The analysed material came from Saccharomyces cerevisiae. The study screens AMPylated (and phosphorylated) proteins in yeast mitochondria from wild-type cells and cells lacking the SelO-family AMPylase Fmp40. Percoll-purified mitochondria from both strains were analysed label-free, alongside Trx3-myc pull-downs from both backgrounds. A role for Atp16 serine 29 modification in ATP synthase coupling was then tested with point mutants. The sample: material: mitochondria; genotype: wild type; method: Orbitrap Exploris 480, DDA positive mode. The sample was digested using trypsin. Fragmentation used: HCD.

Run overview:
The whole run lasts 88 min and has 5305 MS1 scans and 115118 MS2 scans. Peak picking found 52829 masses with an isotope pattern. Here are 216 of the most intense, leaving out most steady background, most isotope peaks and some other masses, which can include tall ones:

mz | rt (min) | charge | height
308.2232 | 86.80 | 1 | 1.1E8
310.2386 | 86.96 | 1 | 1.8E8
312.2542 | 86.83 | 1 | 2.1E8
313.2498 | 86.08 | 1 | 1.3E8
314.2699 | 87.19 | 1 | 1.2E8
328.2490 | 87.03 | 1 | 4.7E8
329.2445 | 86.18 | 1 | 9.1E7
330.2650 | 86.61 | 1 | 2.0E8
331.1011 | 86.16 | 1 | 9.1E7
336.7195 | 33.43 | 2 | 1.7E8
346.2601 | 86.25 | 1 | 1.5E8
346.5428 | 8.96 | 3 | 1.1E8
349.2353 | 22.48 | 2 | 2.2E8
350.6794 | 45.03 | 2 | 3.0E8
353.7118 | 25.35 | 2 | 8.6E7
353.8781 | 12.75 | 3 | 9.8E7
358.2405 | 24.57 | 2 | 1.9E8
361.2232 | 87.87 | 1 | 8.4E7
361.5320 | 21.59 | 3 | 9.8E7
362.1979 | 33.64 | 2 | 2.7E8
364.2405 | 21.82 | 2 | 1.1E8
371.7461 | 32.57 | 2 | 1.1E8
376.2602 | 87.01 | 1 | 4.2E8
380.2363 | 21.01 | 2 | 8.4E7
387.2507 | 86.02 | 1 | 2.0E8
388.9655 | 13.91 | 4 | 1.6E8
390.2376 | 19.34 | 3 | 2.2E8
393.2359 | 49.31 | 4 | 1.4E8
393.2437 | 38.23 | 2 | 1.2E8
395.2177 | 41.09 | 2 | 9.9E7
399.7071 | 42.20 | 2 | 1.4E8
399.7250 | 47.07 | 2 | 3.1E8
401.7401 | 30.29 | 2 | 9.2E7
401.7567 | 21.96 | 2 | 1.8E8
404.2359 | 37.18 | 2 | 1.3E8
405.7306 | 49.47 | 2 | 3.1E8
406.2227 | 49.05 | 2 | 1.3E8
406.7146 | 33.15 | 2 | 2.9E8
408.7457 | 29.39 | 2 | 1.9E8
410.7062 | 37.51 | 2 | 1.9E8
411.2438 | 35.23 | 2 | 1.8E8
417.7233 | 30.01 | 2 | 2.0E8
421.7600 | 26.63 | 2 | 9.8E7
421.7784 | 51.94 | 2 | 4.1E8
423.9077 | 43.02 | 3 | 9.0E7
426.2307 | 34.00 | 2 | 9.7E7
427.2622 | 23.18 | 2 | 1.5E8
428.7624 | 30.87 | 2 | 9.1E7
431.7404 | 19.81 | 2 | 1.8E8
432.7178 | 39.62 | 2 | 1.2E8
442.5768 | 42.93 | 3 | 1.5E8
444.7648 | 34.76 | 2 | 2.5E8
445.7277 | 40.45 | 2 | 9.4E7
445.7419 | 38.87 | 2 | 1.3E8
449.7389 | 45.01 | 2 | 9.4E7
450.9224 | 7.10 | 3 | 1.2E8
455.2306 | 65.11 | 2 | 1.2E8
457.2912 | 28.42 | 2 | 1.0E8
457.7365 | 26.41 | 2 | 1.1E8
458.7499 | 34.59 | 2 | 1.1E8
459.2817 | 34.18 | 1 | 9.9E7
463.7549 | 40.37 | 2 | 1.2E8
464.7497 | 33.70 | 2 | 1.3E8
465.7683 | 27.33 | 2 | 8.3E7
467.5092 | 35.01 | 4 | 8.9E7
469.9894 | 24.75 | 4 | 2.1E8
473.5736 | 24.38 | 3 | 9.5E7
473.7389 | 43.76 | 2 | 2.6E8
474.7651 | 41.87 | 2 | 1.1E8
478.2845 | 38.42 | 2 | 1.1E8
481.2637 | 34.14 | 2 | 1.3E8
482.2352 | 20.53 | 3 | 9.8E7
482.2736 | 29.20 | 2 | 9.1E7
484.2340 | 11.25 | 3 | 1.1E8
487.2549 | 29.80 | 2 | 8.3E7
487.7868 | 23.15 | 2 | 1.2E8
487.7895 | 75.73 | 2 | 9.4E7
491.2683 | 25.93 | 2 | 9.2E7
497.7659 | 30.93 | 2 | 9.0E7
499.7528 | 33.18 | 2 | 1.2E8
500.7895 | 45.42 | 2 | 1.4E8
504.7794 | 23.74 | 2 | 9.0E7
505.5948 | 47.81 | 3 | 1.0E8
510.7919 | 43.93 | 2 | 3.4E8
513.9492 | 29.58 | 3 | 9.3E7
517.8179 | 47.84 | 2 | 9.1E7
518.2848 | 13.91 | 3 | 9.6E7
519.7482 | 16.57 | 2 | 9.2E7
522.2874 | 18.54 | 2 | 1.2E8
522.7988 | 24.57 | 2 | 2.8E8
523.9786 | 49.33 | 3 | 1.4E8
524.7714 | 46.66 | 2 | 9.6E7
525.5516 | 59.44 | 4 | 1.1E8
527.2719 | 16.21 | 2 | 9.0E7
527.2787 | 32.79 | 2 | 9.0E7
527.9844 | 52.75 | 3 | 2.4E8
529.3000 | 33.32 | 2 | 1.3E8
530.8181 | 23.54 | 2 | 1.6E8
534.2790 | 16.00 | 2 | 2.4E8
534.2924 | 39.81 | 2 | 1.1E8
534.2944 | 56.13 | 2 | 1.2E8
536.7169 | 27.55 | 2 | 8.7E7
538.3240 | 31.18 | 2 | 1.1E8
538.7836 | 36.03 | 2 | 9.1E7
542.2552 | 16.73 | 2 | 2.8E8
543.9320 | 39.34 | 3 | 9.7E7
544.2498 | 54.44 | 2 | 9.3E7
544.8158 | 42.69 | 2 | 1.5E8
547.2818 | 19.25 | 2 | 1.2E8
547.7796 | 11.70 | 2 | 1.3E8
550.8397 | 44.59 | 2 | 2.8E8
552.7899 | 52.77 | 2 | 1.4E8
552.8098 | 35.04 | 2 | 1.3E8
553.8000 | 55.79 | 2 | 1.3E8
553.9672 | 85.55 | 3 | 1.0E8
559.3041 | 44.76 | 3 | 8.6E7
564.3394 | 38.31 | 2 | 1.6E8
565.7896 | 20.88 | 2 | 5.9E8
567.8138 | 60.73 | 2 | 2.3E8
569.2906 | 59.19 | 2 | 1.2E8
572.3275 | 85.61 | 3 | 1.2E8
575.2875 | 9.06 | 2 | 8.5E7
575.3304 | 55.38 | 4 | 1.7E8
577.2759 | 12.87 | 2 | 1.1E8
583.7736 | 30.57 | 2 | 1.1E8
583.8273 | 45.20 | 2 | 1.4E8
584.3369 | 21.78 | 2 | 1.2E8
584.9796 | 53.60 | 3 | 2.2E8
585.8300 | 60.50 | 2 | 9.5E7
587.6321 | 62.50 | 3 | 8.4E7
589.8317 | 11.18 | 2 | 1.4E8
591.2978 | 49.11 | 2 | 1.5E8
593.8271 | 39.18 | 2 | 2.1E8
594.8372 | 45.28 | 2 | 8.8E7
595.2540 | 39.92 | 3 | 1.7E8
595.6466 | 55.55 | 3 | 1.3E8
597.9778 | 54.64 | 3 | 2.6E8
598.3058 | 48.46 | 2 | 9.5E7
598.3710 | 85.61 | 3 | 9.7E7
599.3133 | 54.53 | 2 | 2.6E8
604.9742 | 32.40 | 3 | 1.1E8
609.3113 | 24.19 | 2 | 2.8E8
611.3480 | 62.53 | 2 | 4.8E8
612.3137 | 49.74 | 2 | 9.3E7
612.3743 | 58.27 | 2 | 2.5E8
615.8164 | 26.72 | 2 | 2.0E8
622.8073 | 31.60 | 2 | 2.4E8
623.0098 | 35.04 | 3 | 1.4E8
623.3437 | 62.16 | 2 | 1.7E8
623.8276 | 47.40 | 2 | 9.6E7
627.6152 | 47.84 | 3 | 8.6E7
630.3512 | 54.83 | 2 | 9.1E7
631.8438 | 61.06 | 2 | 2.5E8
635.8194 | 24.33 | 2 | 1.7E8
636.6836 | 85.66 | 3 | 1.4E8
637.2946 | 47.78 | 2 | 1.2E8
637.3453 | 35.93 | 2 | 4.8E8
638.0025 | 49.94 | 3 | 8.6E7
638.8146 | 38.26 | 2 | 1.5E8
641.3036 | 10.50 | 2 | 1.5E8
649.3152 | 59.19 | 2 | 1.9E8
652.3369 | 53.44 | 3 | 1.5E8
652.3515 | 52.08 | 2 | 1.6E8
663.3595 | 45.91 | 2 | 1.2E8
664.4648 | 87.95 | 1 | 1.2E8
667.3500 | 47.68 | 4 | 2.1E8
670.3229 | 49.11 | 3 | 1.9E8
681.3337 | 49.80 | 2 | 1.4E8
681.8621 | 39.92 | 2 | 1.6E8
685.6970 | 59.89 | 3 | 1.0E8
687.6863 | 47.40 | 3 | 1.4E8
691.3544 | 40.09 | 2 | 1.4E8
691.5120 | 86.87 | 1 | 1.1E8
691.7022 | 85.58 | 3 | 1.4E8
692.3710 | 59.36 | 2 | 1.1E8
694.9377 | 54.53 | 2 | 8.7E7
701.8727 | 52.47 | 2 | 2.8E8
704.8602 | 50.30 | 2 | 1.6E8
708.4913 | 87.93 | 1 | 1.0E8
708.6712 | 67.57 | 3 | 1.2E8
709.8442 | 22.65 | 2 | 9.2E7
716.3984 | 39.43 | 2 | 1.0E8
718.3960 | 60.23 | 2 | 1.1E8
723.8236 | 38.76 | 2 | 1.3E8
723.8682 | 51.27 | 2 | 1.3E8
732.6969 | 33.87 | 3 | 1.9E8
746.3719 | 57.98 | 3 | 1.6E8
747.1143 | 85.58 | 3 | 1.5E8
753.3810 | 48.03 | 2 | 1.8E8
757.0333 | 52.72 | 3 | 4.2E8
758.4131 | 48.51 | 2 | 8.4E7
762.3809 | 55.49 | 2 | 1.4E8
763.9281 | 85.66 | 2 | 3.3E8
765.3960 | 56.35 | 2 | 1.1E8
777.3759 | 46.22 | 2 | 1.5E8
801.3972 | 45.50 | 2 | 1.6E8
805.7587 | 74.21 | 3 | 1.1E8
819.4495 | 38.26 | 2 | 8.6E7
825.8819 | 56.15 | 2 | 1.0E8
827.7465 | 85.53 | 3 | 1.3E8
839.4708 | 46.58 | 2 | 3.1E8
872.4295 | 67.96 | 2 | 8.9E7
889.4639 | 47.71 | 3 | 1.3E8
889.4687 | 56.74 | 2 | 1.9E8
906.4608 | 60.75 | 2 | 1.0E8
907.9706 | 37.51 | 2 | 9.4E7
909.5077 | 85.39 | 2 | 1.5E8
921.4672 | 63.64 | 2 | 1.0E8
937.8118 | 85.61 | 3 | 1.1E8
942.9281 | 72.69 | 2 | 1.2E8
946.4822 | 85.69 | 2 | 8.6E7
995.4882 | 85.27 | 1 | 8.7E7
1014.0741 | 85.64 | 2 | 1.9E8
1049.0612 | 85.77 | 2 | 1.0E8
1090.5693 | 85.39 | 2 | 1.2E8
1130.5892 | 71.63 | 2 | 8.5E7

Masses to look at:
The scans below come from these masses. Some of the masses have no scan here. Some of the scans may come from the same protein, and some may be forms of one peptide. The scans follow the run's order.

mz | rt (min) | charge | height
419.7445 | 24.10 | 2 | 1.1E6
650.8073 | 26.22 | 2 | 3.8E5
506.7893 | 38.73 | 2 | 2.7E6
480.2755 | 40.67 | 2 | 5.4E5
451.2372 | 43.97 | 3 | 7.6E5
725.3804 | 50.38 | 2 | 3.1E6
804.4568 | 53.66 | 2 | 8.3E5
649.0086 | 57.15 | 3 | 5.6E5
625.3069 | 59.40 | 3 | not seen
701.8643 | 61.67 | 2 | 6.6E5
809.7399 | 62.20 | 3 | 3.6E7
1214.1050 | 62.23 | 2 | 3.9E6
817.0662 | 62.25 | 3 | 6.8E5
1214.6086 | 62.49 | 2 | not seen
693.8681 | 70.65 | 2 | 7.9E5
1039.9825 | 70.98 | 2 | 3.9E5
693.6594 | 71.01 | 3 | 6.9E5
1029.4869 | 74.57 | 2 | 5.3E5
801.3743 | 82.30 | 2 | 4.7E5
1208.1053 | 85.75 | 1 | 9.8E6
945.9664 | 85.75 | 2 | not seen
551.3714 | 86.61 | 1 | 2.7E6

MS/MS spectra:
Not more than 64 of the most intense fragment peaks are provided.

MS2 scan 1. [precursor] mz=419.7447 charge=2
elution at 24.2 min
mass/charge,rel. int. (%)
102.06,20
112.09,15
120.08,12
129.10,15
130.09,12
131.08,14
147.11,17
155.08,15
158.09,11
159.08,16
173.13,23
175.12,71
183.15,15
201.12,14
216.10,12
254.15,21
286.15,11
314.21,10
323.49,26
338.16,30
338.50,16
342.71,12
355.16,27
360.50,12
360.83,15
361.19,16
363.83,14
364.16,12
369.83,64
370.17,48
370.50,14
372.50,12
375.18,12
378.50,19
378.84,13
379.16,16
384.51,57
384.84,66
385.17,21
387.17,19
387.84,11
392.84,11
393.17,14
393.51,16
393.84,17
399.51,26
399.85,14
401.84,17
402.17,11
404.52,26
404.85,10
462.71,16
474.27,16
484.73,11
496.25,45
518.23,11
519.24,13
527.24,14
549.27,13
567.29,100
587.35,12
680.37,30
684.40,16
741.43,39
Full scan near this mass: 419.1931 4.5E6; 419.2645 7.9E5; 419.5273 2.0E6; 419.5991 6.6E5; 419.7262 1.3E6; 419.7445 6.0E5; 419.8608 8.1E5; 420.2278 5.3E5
Peak identities: {"175.12": "y1 +R", "361.19": "y3 +GE", "474.27": "y4 +L", "587.35": "y5 +L", "684.40": "y6 +P", "342.71": "y6^2", "741.43": "y7 +G", "155.08": "b2 +PG", "158.09": "y1-NH3", "286.15": "y2-H2O", "102.06": "Imm-E", "112.09": "Imm-R-NH3"}
Peptide call: PGPLLGER
P(correct): 99%
Source protein: Protein FMP52, mitochondrial (FMP52, P40008)

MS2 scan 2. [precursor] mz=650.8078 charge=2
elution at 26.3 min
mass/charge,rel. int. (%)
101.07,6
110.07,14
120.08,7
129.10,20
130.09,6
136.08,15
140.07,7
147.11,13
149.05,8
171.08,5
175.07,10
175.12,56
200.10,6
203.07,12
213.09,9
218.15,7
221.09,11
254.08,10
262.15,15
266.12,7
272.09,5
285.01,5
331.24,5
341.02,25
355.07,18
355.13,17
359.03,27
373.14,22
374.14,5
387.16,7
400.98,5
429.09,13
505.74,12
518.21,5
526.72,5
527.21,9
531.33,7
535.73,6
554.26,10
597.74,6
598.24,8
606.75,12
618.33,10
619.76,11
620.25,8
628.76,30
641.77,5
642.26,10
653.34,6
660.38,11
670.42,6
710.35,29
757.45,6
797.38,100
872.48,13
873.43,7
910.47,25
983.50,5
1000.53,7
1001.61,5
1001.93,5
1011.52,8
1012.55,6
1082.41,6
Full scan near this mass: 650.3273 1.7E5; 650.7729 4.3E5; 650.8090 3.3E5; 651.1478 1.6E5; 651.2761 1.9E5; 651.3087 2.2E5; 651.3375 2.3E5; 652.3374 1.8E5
Peak identities: {"175.12": "y1 +R", "262.15": "y2 +S", "554.26": "y4 +YE", "653.34": "y5 +V", "710.35": "y6 +G", "797.38": "y7 +S", "910.47": "y8 +I", "1011.52": "y9 +T", "203.07": "b2 +DS", "272.09": "b3-H2O", "373.14": "b4-H2O", "175.07": "a2", "136.08": "Imm-Y"}
Peptide call: DSSTISGVYESR
P(correct): 99%
Source protein: Protein PET111, mitochondrial (PET111, P08468)
Likely co-fragmented peptide: ETAQDSPELLAK, charge 2, m/z 651.34; its peaks: y1 147.11, y2 218.15, y3 331.24, y6 670.42, y7 757.45, y8 872.48, y9 1000.53

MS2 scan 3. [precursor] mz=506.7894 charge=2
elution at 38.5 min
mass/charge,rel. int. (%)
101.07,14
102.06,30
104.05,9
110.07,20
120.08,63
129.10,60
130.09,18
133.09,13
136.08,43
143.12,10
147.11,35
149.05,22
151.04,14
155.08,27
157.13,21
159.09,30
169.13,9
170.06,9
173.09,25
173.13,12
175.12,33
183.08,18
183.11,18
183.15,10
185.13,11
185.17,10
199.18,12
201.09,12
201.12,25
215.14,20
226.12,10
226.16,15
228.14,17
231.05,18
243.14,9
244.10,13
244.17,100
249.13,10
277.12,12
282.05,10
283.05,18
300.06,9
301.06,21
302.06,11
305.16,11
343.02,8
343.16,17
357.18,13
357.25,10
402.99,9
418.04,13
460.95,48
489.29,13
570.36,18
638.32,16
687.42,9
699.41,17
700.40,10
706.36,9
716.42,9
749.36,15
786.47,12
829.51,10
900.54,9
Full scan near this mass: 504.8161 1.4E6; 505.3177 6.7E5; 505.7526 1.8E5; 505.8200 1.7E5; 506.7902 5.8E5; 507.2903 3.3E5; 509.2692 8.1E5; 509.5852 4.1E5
Peak identities: {"147.11": "y1 +K", "244.17": "y2 +P", "357.25": "y3 +I", "570.36": "y5 +NV", "699.41": "y6 +E", "201.09": "b2 +EA", "129.10": "y1-H2O", "130.09": "y1-NH3", "226.16": "y2-H2O", "183.08": "b2-H2O", "638.32": "b6-H2O", "102.06": "a1", "173.09": "a2", "343.16": "internal-ENV", "357.18": "internal-LEN"}
Peptide call: EALENVIPK
P(correct): 99%
Source protein: Citrate synthase 3, mitochondrial (CIT3, P43635)

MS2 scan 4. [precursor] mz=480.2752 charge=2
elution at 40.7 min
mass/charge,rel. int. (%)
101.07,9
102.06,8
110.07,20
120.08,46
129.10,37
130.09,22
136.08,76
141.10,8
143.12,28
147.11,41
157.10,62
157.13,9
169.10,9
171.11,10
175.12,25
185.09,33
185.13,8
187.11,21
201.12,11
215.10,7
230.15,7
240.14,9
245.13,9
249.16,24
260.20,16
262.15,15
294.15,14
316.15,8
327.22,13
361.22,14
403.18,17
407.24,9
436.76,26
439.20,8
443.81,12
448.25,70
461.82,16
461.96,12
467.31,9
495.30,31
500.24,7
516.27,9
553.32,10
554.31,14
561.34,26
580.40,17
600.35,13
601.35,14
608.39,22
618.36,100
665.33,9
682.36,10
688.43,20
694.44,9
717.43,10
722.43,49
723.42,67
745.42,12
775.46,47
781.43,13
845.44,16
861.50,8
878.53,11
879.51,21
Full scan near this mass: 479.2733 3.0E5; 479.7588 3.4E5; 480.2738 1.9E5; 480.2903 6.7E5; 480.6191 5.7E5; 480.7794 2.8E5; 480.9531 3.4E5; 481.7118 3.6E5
Peak identities: {"147.11": "y1 +K", "260.20": "y2 +L", "688.43": "y6", "775.46": "y7 +S", "436.76": "y8^2 +P", "185.09": "b2 +SP", "129.10": "y1-H2O", "130.09": "y1-NH3", "157.10": "a2"}
Peptide call: SPSSLDILK
P(correct): 85%
Source protein: Protein PET111, mitochondrial (PET111, P08468)

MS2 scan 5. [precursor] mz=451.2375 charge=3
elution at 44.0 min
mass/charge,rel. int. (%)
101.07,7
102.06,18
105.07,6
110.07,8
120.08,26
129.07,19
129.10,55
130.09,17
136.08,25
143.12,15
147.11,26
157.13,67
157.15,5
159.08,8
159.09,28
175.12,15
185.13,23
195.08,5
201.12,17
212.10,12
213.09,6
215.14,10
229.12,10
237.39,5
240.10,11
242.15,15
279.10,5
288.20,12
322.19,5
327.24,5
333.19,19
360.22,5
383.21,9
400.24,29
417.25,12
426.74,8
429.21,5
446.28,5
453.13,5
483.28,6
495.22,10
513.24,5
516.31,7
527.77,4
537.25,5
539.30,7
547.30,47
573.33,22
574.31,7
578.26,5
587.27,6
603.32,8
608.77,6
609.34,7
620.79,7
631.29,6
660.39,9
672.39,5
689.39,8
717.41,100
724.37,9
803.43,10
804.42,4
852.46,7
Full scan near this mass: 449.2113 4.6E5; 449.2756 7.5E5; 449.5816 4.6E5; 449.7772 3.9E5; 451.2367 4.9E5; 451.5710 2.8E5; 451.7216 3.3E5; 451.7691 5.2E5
Peak identities: {"147.11": "y1 +K", "333.19": "y2 +W", "446.28": "y3 +L", "609.34": "y4 +Y", "724.37": "y5 +D", "852.46": "y6 +K", "426.74": "y6^2", "483.28": "y7^2 +I", "129.10": "y1-H2O", "130.09": "y1-NH3", "603.32": "y9-NH3^2", "240.10": "b2-H2O", "102.06": "a1", "578.26": "internal-DYLW", "101.07": "Imm-Q", "136.08": "Imm-Y", "159.09": "Imm-W"}
Peptide call: EQEIKDYLWK
P(correct): 99%
Source protein: Citrate synthase 3, mitochondrial (CIT3, P43635)

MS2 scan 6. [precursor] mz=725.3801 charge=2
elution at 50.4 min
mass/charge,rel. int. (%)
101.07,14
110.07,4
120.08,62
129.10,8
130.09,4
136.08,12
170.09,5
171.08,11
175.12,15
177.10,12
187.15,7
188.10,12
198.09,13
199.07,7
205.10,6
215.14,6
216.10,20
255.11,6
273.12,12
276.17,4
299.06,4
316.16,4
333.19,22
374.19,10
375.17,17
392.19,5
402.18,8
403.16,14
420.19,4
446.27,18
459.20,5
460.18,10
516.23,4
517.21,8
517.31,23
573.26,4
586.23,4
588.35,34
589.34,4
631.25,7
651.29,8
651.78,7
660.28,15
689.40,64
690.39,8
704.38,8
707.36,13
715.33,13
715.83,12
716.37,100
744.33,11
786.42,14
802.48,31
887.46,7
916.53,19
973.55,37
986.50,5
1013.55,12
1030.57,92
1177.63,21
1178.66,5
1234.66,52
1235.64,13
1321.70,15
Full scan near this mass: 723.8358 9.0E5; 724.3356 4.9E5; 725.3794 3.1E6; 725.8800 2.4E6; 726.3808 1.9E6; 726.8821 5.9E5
Peak identities: {"175.12": "y1 +R", "276.17": "y2 +T", "333.19": "y3 +G", "446.27": "y4 +L", "517.31": "y5 +A", "588.35": "y6 +A", "689.40": "y7 +T", "802.48": "y8 +L", "916.53": "y9 +N", "973.55": "y10 +G", "1030.57": "y11 +G", "1177.63": "y12 +F", "1234.66": "y13 +G", "1321.70": "y14 +S", "216.10": "b2 +QS", "273.12": "b3 +G", "420.19": "b4 +F", "316.16": "y3-NH3", "198.09": "b2-H2O", "199.07": "b2-NH3", "255.11": "b3-H2O", "402.18": "b4-H2O", "403.16": "b4-NH3", "459.20": "b5-H2O", "460.18": "b5-NH3", "516.23": "b6-H2O", "517.21": "b6-NH3", "631.25": "b7-NH3", "744.33": "b8-NH3", "101.07": "a1", "188.10": "a2", "392.19": "a4", "716.37": "precursor-H2O^2", "177.10": "internal-GF-CO", "187.15": "internal-LT-CO", "205.10": "internal-GF", "215.14": "internal-LT", "120.08": "Imm-F"}
Peptide call: QSGFGGNLTAALGTR
P(correct): 99%
Source protein: Protein FMP52, mitochondrial (FMP52, P40008)

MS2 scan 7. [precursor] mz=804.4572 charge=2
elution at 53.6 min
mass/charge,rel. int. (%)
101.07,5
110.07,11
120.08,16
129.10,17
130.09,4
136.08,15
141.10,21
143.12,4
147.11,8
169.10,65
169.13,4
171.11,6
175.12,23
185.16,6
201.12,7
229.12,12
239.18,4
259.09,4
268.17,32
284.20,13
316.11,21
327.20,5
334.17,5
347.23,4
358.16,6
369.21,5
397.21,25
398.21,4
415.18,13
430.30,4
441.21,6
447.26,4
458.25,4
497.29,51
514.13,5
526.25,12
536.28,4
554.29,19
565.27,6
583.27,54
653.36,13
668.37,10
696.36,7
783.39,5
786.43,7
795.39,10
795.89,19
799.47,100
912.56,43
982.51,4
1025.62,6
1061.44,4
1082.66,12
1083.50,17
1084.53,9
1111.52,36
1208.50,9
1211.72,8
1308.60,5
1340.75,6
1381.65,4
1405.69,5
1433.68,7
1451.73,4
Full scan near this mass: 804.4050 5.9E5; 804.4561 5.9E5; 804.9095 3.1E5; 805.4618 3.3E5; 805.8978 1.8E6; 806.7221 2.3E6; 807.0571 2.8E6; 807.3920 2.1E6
Peak identities: no ion series assigned
Peptide call: none found

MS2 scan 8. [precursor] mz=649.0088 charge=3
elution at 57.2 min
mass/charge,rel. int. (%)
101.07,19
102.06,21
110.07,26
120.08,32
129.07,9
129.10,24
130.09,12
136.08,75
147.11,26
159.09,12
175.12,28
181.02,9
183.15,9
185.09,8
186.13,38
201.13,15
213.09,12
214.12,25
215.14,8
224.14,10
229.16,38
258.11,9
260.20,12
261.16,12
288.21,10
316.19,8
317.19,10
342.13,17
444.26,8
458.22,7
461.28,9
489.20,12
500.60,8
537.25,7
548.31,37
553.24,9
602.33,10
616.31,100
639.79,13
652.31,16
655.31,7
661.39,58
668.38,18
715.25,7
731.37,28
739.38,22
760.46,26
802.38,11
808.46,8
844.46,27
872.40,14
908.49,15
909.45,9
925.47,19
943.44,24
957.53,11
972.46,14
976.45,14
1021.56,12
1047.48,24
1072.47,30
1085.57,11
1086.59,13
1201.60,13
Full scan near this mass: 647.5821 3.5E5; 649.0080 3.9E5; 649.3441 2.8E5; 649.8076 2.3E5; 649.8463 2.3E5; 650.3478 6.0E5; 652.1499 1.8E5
Peak identities: {"147.11": "y1 +K", "260.20": "y2 +L", "461.28": "y4 +NS", "548.31": "y5 +S", "661.39": "y6 +I", "760.46": "y7 +V", "553.24": "b5", "652.31": "b6 +V", "872.40": "b8 +YG", "943.44": "b9 +A", "1072.47": "b10 +E", "129.10": "y1-H2O", "130.09": "y1-NH3", "444.26": "y4-NH3", "258.11": "internal-GAE", "102.06": "Imm-E", "110.07": "Imm-H", "136.08": "Imm-Y"}
Peptide call: VSHNDVYGAELVISNSLK
P(correct): 99%
Source protein: Protein PET111, mitochondrial (PET111, P08468)

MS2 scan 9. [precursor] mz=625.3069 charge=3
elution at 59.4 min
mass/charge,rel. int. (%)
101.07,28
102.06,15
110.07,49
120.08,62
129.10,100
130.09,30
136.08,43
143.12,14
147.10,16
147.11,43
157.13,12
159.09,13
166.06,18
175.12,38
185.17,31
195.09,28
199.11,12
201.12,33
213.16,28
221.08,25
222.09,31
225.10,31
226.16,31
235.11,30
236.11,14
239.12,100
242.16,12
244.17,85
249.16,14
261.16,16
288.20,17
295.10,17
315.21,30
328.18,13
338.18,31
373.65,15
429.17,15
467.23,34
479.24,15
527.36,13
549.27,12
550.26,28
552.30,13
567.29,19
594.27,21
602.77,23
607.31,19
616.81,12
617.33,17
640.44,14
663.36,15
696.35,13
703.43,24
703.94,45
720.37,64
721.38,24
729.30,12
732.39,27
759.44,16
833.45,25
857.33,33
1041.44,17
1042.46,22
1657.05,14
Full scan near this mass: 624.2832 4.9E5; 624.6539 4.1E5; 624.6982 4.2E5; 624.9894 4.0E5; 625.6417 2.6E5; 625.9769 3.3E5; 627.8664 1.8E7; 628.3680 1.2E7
Peak identities: {"147.11": "y1 +K", "261.16": "y2 +N", "479.24": "y4 +SM", "550.26": "y5 +A", "720.37": "y7 +GL", "833.45": "y8 +I", "857.33": "b7", "429.17": "b7^2", "1041.44": "b9 +LA", "129.10": "y1-H2O", "130.09": "y1-NH3", "101.07": "Imm-Q", "110.07": "Imm-H"}
Peptide call: DMHPM[+15.9949]TQLAIGLASMNK
P(correct): 65%
Alternative assignments: DM[+15.9949]HPMTQLAIGLASMNK - 20%
Source protein: Citrate synthase 3, mitochondrial (CIT3, P43635)

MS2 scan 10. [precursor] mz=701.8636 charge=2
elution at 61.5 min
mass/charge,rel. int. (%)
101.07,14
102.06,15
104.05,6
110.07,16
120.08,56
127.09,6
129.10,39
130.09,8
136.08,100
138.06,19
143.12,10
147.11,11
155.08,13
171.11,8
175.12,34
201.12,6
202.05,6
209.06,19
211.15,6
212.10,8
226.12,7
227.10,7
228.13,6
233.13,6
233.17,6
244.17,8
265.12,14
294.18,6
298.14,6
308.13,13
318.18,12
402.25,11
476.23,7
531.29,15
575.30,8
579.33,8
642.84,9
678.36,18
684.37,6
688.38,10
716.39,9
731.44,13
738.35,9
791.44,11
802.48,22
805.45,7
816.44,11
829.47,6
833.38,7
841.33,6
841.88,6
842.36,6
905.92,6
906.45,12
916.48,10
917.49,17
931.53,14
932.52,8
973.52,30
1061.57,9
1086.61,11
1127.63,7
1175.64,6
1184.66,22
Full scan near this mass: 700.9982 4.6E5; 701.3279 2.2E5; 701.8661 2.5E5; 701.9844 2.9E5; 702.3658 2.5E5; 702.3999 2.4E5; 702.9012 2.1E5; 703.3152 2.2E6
Peak identities: {"175.12": "y1 +R", "476.23": "y3 +WD", "575.30": "y4 +V", "688.38": "y5 +L", "816.44": "y6 +Q", "917.49": "y7 +T", "1127.63": "y9 +PL", "1184.66": "y10 +G", "155.08": "b2-CH4SO", "212.10": "b3-CH4SO", "101.07": "Imm-Q", "104.05": "Imm-M"}
Peptide call: AM[+15.9949]GPLTQLVWDR
P(correct): 90%
Source protein: Citrate synthase 3, mitochondrial (CIT3, P43635)
Likely co-fragmented peptide: LGFLGSLHASVFR, charge 2, m/z 702.40; its peaks: b2 171.11, b3 318.18, y5 579.33, y6 716.39, y9 973.52, y10 1086.61

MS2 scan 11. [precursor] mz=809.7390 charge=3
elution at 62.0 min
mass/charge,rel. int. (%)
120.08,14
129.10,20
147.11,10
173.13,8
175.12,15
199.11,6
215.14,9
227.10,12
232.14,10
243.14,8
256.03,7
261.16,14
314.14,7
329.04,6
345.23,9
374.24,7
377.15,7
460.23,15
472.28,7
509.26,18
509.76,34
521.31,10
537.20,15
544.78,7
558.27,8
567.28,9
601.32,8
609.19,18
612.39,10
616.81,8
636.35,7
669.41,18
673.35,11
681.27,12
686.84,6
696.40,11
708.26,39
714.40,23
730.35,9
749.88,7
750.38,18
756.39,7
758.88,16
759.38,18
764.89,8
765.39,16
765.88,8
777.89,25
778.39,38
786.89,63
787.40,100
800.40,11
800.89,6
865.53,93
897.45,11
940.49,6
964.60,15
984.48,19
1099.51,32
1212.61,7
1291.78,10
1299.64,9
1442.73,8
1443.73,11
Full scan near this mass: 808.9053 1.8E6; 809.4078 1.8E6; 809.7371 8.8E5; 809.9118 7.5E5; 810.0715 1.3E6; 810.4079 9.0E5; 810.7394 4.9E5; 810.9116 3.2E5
Peak identities: {"147.11": "y1 +K", "261.16": "y2 +N", "374.24": "y3 +L", "521.31": "y4 +F", "750.38": "y6 +ND", "897.45": "y7 +F", "984.48": "y8 +S", "1099.51": "y9 +D", "1299.64": "y11 +SL", "243.14": "b2 +IE", "601.32": "b5 +KET", "714.40": "b6 +L", "940.49": "b8 +PE", "1443.73": "b13", "765.88": "b14^2 +S", "129.10": "y1-H2O", "696.40": "b6-H2O", "215.14": "a2", "314.14": "internal-PES", "377.15": "internal-FND", "472.28": "internal-KETL", "120.08": "Imm-F"}
Peptide call: IEKETLPESTSLDSFNDFLNK
P(correct): 99%
Source protein: Mitochondrial acidic protein MAM33 (MAM33, P40513)

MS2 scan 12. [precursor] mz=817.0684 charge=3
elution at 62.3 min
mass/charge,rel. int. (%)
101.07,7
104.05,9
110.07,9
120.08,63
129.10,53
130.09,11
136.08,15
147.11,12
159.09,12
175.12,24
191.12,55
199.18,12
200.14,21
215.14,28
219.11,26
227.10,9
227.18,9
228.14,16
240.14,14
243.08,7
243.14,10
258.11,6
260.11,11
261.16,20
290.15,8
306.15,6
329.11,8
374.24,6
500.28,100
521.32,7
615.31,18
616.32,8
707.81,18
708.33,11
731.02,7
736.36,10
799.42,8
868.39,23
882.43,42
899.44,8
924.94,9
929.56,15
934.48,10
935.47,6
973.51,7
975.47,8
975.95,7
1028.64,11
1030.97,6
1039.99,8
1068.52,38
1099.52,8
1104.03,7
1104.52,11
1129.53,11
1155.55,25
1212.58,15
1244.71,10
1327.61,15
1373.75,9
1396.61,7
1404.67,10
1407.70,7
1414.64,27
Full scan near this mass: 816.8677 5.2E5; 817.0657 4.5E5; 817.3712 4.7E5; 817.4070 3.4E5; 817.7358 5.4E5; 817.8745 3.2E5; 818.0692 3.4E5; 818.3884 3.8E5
Relative to scan 11, the neutral mass is about 21.99 Da heavier. The peaks in common include that scan's b2, y1, y2, y3, y4 and y9.
Peak identities: {"147.11": "y1 +K", "261.16": "y2 +N", "374.24": "y3 +L", "521.32": "y4 +F", "1099.52": "y9", "1212.58": "y10 +L", "868.39": "y15^2", "924.94": "y16^2 +L", "975.47": "y17^2 +T", "1039.99": "y18^2 +E", "1104.03": "y19^2 +K", "736.36": "y19^3", "243.14": "b2 +IE", "500.28": "b4 +KE", "129.10": "y1-H2O", "130.09": "y1-NH3", "1030.97": "y18-H2O^2", "215.14": "a2", "120.08": "Imm-F", "1104.52": "y19^2 isotope"}
Peptide call: IEKETLPESTSLDSFNDFLNK plus a sodium ion in place of a proton (+21.982 Da), site not determined
P(correct): 90%
Source protein: Mitochondrial acidic protein MAM33 (MAM33, P40513)

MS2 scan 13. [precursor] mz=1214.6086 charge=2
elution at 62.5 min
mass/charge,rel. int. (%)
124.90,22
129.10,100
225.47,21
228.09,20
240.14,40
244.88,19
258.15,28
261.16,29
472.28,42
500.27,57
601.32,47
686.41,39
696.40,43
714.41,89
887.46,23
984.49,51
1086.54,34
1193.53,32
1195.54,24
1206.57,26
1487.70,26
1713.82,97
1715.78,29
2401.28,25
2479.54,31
Peak identities: {"261.16": "y2 +NK", "984.49": "y8", "1487.70": "y13", "1713.82": "y15 +PE", "500.27": "b4", "601.32": "b5 +T", "714.41": "b6 +L", "129.10": "y1-H2O", "696.40": "b6-H2O", "472.28": "a4", "686.41": "a6", "240.14": "internal-EK-H2O", "258.15": "internal-EK"}
Peptide call: IEKETLPESTSLDSFNDFLNK with an M+1 precursor
P(correct): 90%
Source protein: Mitochondrial acidic protein MAM33 (MAM33, P40513)

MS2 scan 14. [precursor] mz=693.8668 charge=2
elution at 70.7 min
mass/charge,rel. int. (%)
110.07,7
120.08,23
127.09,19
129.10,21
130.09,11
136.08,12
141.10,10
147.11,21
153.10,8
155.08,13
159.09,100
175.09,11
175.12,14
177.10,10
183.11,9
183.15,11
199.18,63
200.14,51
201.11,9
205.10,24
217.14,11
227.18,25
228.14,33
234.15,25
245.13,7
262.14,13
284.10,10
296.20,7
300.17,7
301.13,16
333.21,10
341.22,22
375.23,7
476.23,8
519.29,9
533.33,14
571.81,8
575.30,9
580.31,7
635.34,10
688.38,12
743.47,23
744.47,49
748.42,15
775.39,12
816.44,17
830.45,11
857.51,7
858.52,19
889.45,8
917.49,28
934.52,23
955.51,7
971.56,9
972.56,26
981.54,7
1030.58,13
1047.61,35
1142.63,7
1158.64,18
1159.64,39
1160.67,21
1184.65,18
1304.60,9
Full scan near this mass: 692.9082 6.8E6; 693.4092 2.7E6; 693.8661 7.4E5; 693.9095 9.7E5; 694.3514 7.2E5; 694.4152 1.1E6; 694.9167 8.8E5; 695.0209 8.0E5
Against scan 10, the neutral mass is about 15.99 Da lighter. The peaks in common include that scan's y1, y3, y4, y5, y6, y7 and y10.
Peak identities: {"175.12": "y1 +R", "476.23": "y3 +WD", "575.30": "y4 +V", "688.38": "y5 +L", "816.44": "y6 +Q", "917.49": "y7 +T", "1030.58": "y8 +L", "1184.65": "y10 +GP", "175.09": "a2", "341.22": "internal-QLV", "159.09": "Imm-W"}
Peptide call: AMGPLTQLVWDR
P(correct): 99%
Source protein: Citrate synthase 3, mitochondrial (CIT3, P43635)
Likely co-fragmented peptide: ILWNNPISLVSK, charge 2, m/z 692.40; its peaks: y1 147.11, b2 227.18, y2 234.15, y3 333.21, y5 533.33, y7 743.47, y8 857.51, y9 971.56

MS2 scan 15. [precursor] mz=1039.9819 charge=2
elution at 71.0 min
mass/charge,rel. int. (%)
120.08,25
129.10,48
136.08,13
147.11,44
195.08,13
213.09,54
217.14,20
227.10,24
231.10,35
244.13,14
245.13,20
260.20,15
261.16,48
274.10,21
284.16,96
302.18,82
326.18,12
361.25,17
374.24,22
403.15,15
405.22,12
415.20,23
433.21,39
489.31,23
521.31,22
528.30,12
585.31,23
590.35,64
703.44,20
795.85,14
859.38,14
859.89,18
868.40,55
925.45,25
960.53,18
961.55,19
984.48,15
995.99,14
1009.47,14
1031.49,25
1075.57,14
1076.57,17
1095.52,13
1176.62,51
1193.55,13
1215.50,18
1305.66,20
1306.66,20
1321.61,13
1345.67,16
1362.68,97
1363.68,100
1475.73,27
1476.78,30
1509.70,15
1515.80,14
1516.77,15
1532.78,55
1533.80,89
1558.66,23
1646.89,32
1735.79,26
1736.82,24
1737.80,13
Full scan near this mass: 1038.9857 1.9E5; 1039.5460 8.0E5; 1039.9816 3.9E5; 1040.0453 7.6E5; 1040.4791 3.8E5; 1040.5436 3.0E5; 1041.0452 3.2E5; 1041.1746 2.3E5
Against scan 12, the neutral mass is about 370.23 Da lighter. The peaks in common include that scan's y1, y2, y3, y4 and y15^2.
Peak identities: {"147.11": "y1 +K", "261.16": "y2 +N", "374.24": "y3 +L", "521.31": "y4 +F", "984.48": "y8", "1321.61": "y11 +SLD[+21.9819]", "1509.70": "y13 +ST", "1735.79": "y15 +PE", "868.40": "y15^2", "231.10": "b2 +ET", "1558.66": "b14", "129.10": "y1-H2O", "244.13": "y2-NH3", "859.38": "y15-H2O^2", "859.89": "y15-NH3^2", "213.09": "b2-H2O", "326.18": "b3-H2O", "284.16": "internal-TSL-H2O", "302.18": "internal-TSL", "120.08": "Imm-F"}
Peptide call: ETLPESTSLDSFNDFLNK with a sodium ion in place of a proton (+21.982 Da); the site is not settled
P(correct): 90%
Source protein: Mitochondrial acidic protein MAM33 (MAM33, P40513)

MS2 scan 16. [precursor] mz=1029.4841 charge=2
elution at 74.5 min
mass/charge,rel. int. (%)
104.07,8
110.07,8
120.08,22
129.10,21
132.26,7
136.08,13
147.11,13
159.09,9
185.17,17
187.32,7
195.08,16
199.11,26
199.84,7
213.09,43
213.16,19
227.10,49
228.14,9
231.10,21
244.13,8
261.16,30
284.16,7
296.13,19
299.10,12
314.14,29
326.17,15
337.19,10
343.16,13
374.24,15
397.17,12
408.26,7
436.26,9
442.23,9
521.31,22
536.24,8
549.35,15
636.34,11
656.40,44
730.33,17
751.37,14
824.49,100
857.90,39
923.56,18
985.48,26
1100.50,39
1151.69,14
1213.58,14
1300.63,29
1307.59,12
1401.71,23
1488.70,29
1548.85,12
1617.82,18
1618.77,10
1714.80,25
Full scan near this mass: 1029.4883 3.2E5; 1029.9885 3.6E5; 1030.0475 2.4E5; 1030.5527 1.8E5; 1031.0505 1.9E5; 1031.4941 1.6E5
Relative to scan 15, this peptide measures about 21.00 Da lighter. Recurring here: scan 15's b2, y1, y2, y3 and y4. Moved by the same mass, divided by the ion's charge: that scan's y11 to 1300.63, y13 to 1488.70, y15 to 1714.80, y15^2 to 857.90.
Peak identities: {"147.11": "y1 +K", "261.16": "y2 +N", "374.24": "y3 +L", "521.31": "y4 +F", "636.34": "y5 +D", "751.37": "y6 +N[+0.9840]", "985.48": "y8 +SF", "1100.50": "y9 +D", "1213.58": "y10 +L", "1300.63": "y11 +S", "1488.70": "y13 +ST", "1714.80": "y15 +PE", "857.90": "y15^2", "231.10": "b2 +ET", "1307.59": "b12", "129.10": "y1-H2O", "244.13": "y2-NH3", "213.09": "b2-H2O", "326.17": "b3-H2O", "199.11": "internal-PE-CO", "227.10": "internal-PE", "228.14": "internal-LN", "296.13": "internal-PES-H2O", "314.14": "internal-PES", "120.08": "Imm-F"}
Peptide call: ETLPESTSLDSFN[+0.9840]DFLNK
P(correct): 99%
Source protein: Mitochondrial acidic protein MAM33 (MAM33, P40513)

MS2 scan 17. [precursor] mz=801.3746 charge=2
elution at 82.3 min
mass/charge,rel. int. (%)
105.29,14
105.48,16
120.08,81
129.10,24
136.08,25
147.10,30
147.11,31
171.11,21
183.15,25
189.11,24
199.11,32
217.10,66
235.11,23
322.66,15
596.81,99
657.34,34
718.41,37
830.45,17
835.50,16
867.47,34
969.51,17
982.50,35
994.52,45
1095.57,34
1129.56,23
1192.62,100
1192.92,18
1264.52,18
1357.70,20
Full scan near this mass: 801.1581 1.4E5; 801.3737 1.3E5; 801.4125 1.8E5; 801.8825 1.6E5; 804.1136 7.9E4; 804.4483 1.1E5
Peak identities: no ion series assigned
Peptide call: no confident match

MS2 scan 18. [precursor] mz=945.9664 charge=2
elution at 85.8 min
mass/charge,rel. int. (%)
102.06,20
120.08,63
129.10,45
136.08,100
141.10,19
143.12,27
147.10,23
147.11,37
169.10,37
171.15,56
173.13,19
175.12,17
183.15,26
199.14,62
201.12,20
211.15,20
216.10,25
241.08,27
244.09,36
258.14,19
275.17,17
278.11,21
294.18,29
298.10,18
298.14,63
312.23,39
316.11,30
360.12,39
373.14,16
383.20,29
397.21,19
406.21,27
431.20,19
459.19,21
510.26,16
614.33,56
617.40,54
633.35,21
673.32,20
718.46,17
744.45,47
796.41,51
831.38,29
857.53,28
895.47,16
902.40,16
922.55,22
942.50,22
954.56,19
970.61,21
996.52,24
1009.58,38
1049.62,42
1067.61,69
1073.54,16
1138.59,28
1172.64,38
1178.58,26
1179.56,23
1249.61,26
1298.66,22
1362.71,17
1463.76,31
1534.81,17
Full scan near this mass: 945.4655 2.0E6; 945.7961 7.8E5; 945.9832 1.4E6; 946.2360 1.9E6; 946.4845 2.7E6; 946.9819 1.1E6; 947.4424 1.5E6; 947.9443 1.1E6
Peak identities: {"147.11": "y1 +K", "294.18": "y2 +F", "510.26": "y4 +SE", "673.32": "y5 +Y", "831.38": "y7 +SA", "1178.58": "y10 +SFI", "1249.61": "y11 +A", "1362.71": "y12 +L", "1073.54": "y9-H2O", "129.10": "a2", "373.14": "internal-NEE", "102.06": "Imm-E", "120.08": "Imm-F", "136.08": "Imm-Y"}
Peptide call: GVNEELASFISAYSEFK
P(correct): 99%
Source protein: Mitochondrial acidic protein MAM33 (MAM33, P40513)
Likely co-fragmented peptide: EEGIGSFYSGFTPILFK, charge 2, m/z 946.48; its peaks: b3 316.11, y5 617.40, y8 922.55, y9 1009.58, y10 1172.64, y13 1463.76

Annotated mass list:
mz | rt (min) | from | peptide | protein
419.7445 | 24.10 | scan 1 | PGPLLGER | FMP52
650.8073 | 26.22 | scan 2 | DSSTISGVYESR | PET111
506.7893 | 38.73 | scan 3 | EALENVIPK | CIT3
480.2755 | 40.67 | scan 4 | SPSSLDILK | PET111
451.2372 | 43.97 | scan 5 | EQEIKDYLWK | CIT3
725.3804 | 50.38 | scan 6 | QSGFGGNLTAALGTR | FMP52
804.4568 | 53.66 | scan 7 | unassigned | -
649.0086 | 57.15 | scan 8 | VSHNDVYGAELVISNSLK | PET111
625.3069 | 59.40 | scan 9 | DMHPM[+15.9949]TQLAIGLASMNK (site uncertain) | CIT3
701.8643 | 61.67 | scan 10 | AM[+15.9949]GPLTQLVWDR | CIT3
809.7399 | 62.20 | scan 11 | IEKETLPESTSLDSFNDFLNK | MAM33
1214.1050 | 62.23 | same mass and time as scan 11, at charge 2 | IEKETLPESTSLDSFNDFLNK | MAM33
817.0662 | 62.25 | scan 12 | IEKETLPESTSLDSFNDFLNK and a sodium ion in place of a proton (+21.982 Da), position not fixed by the fragments | MAM33
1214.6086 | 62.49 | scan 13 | IEKETLPESTSLDSFNDFLNK with an M+1 precursor | MAM33
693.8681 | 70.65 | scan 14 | AMGPLTQLVWDR | CIT3
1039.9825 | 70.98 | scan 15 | ETLPESTSLDSFNDFLNK plus a sodium ion in place of a proton (+21.982 Da), site not determined | MAM33
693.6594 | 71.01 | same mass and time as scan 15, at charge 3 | ETLPESTSLDSFNDFLNK and a sodium ion in place of a proton (+21.982 Da), position not fixed by the fragments | MAM33
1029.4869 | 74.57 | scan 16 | ETLPESTSLDSFN[+0.9840]DFLNK | MAM33
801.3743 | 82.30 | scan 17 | unassigned | -
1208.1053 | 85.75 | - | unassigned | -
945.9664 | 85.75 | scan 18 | GVNEELASFISAYSEFK | MAM33
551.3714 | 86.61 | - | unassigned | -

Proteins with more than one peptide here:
- Scans 1 and 6: 2 peptides of Protein FMP52, mitochondrial (FMP52, P40008). These scans cover residues 149-156 and 161-175 of its 231 residues.
- Scans 2, 4 and 8: 3 peptides of Protein PET111, mitochondrial (PET111, P08468). These scans cover residues 57-68, 80-88 and 528-545 of its 800 residues.
- Scans 3, 5, 9, 10 and 14: 4 peptides of Citrate synthase 3, mitochondrial (CIT3, P43635). These scans cover residues 31-39, 159-175, 339-348 and 446-457 of its 486 residues.
- Scans 11, 12, 13, 15, 16 and 18: 3 peptides of Mitochondrial acidic protein MAM33 (MAM33, P40513). These scans cover residues 63-83 and 233-249 of its 266 residues.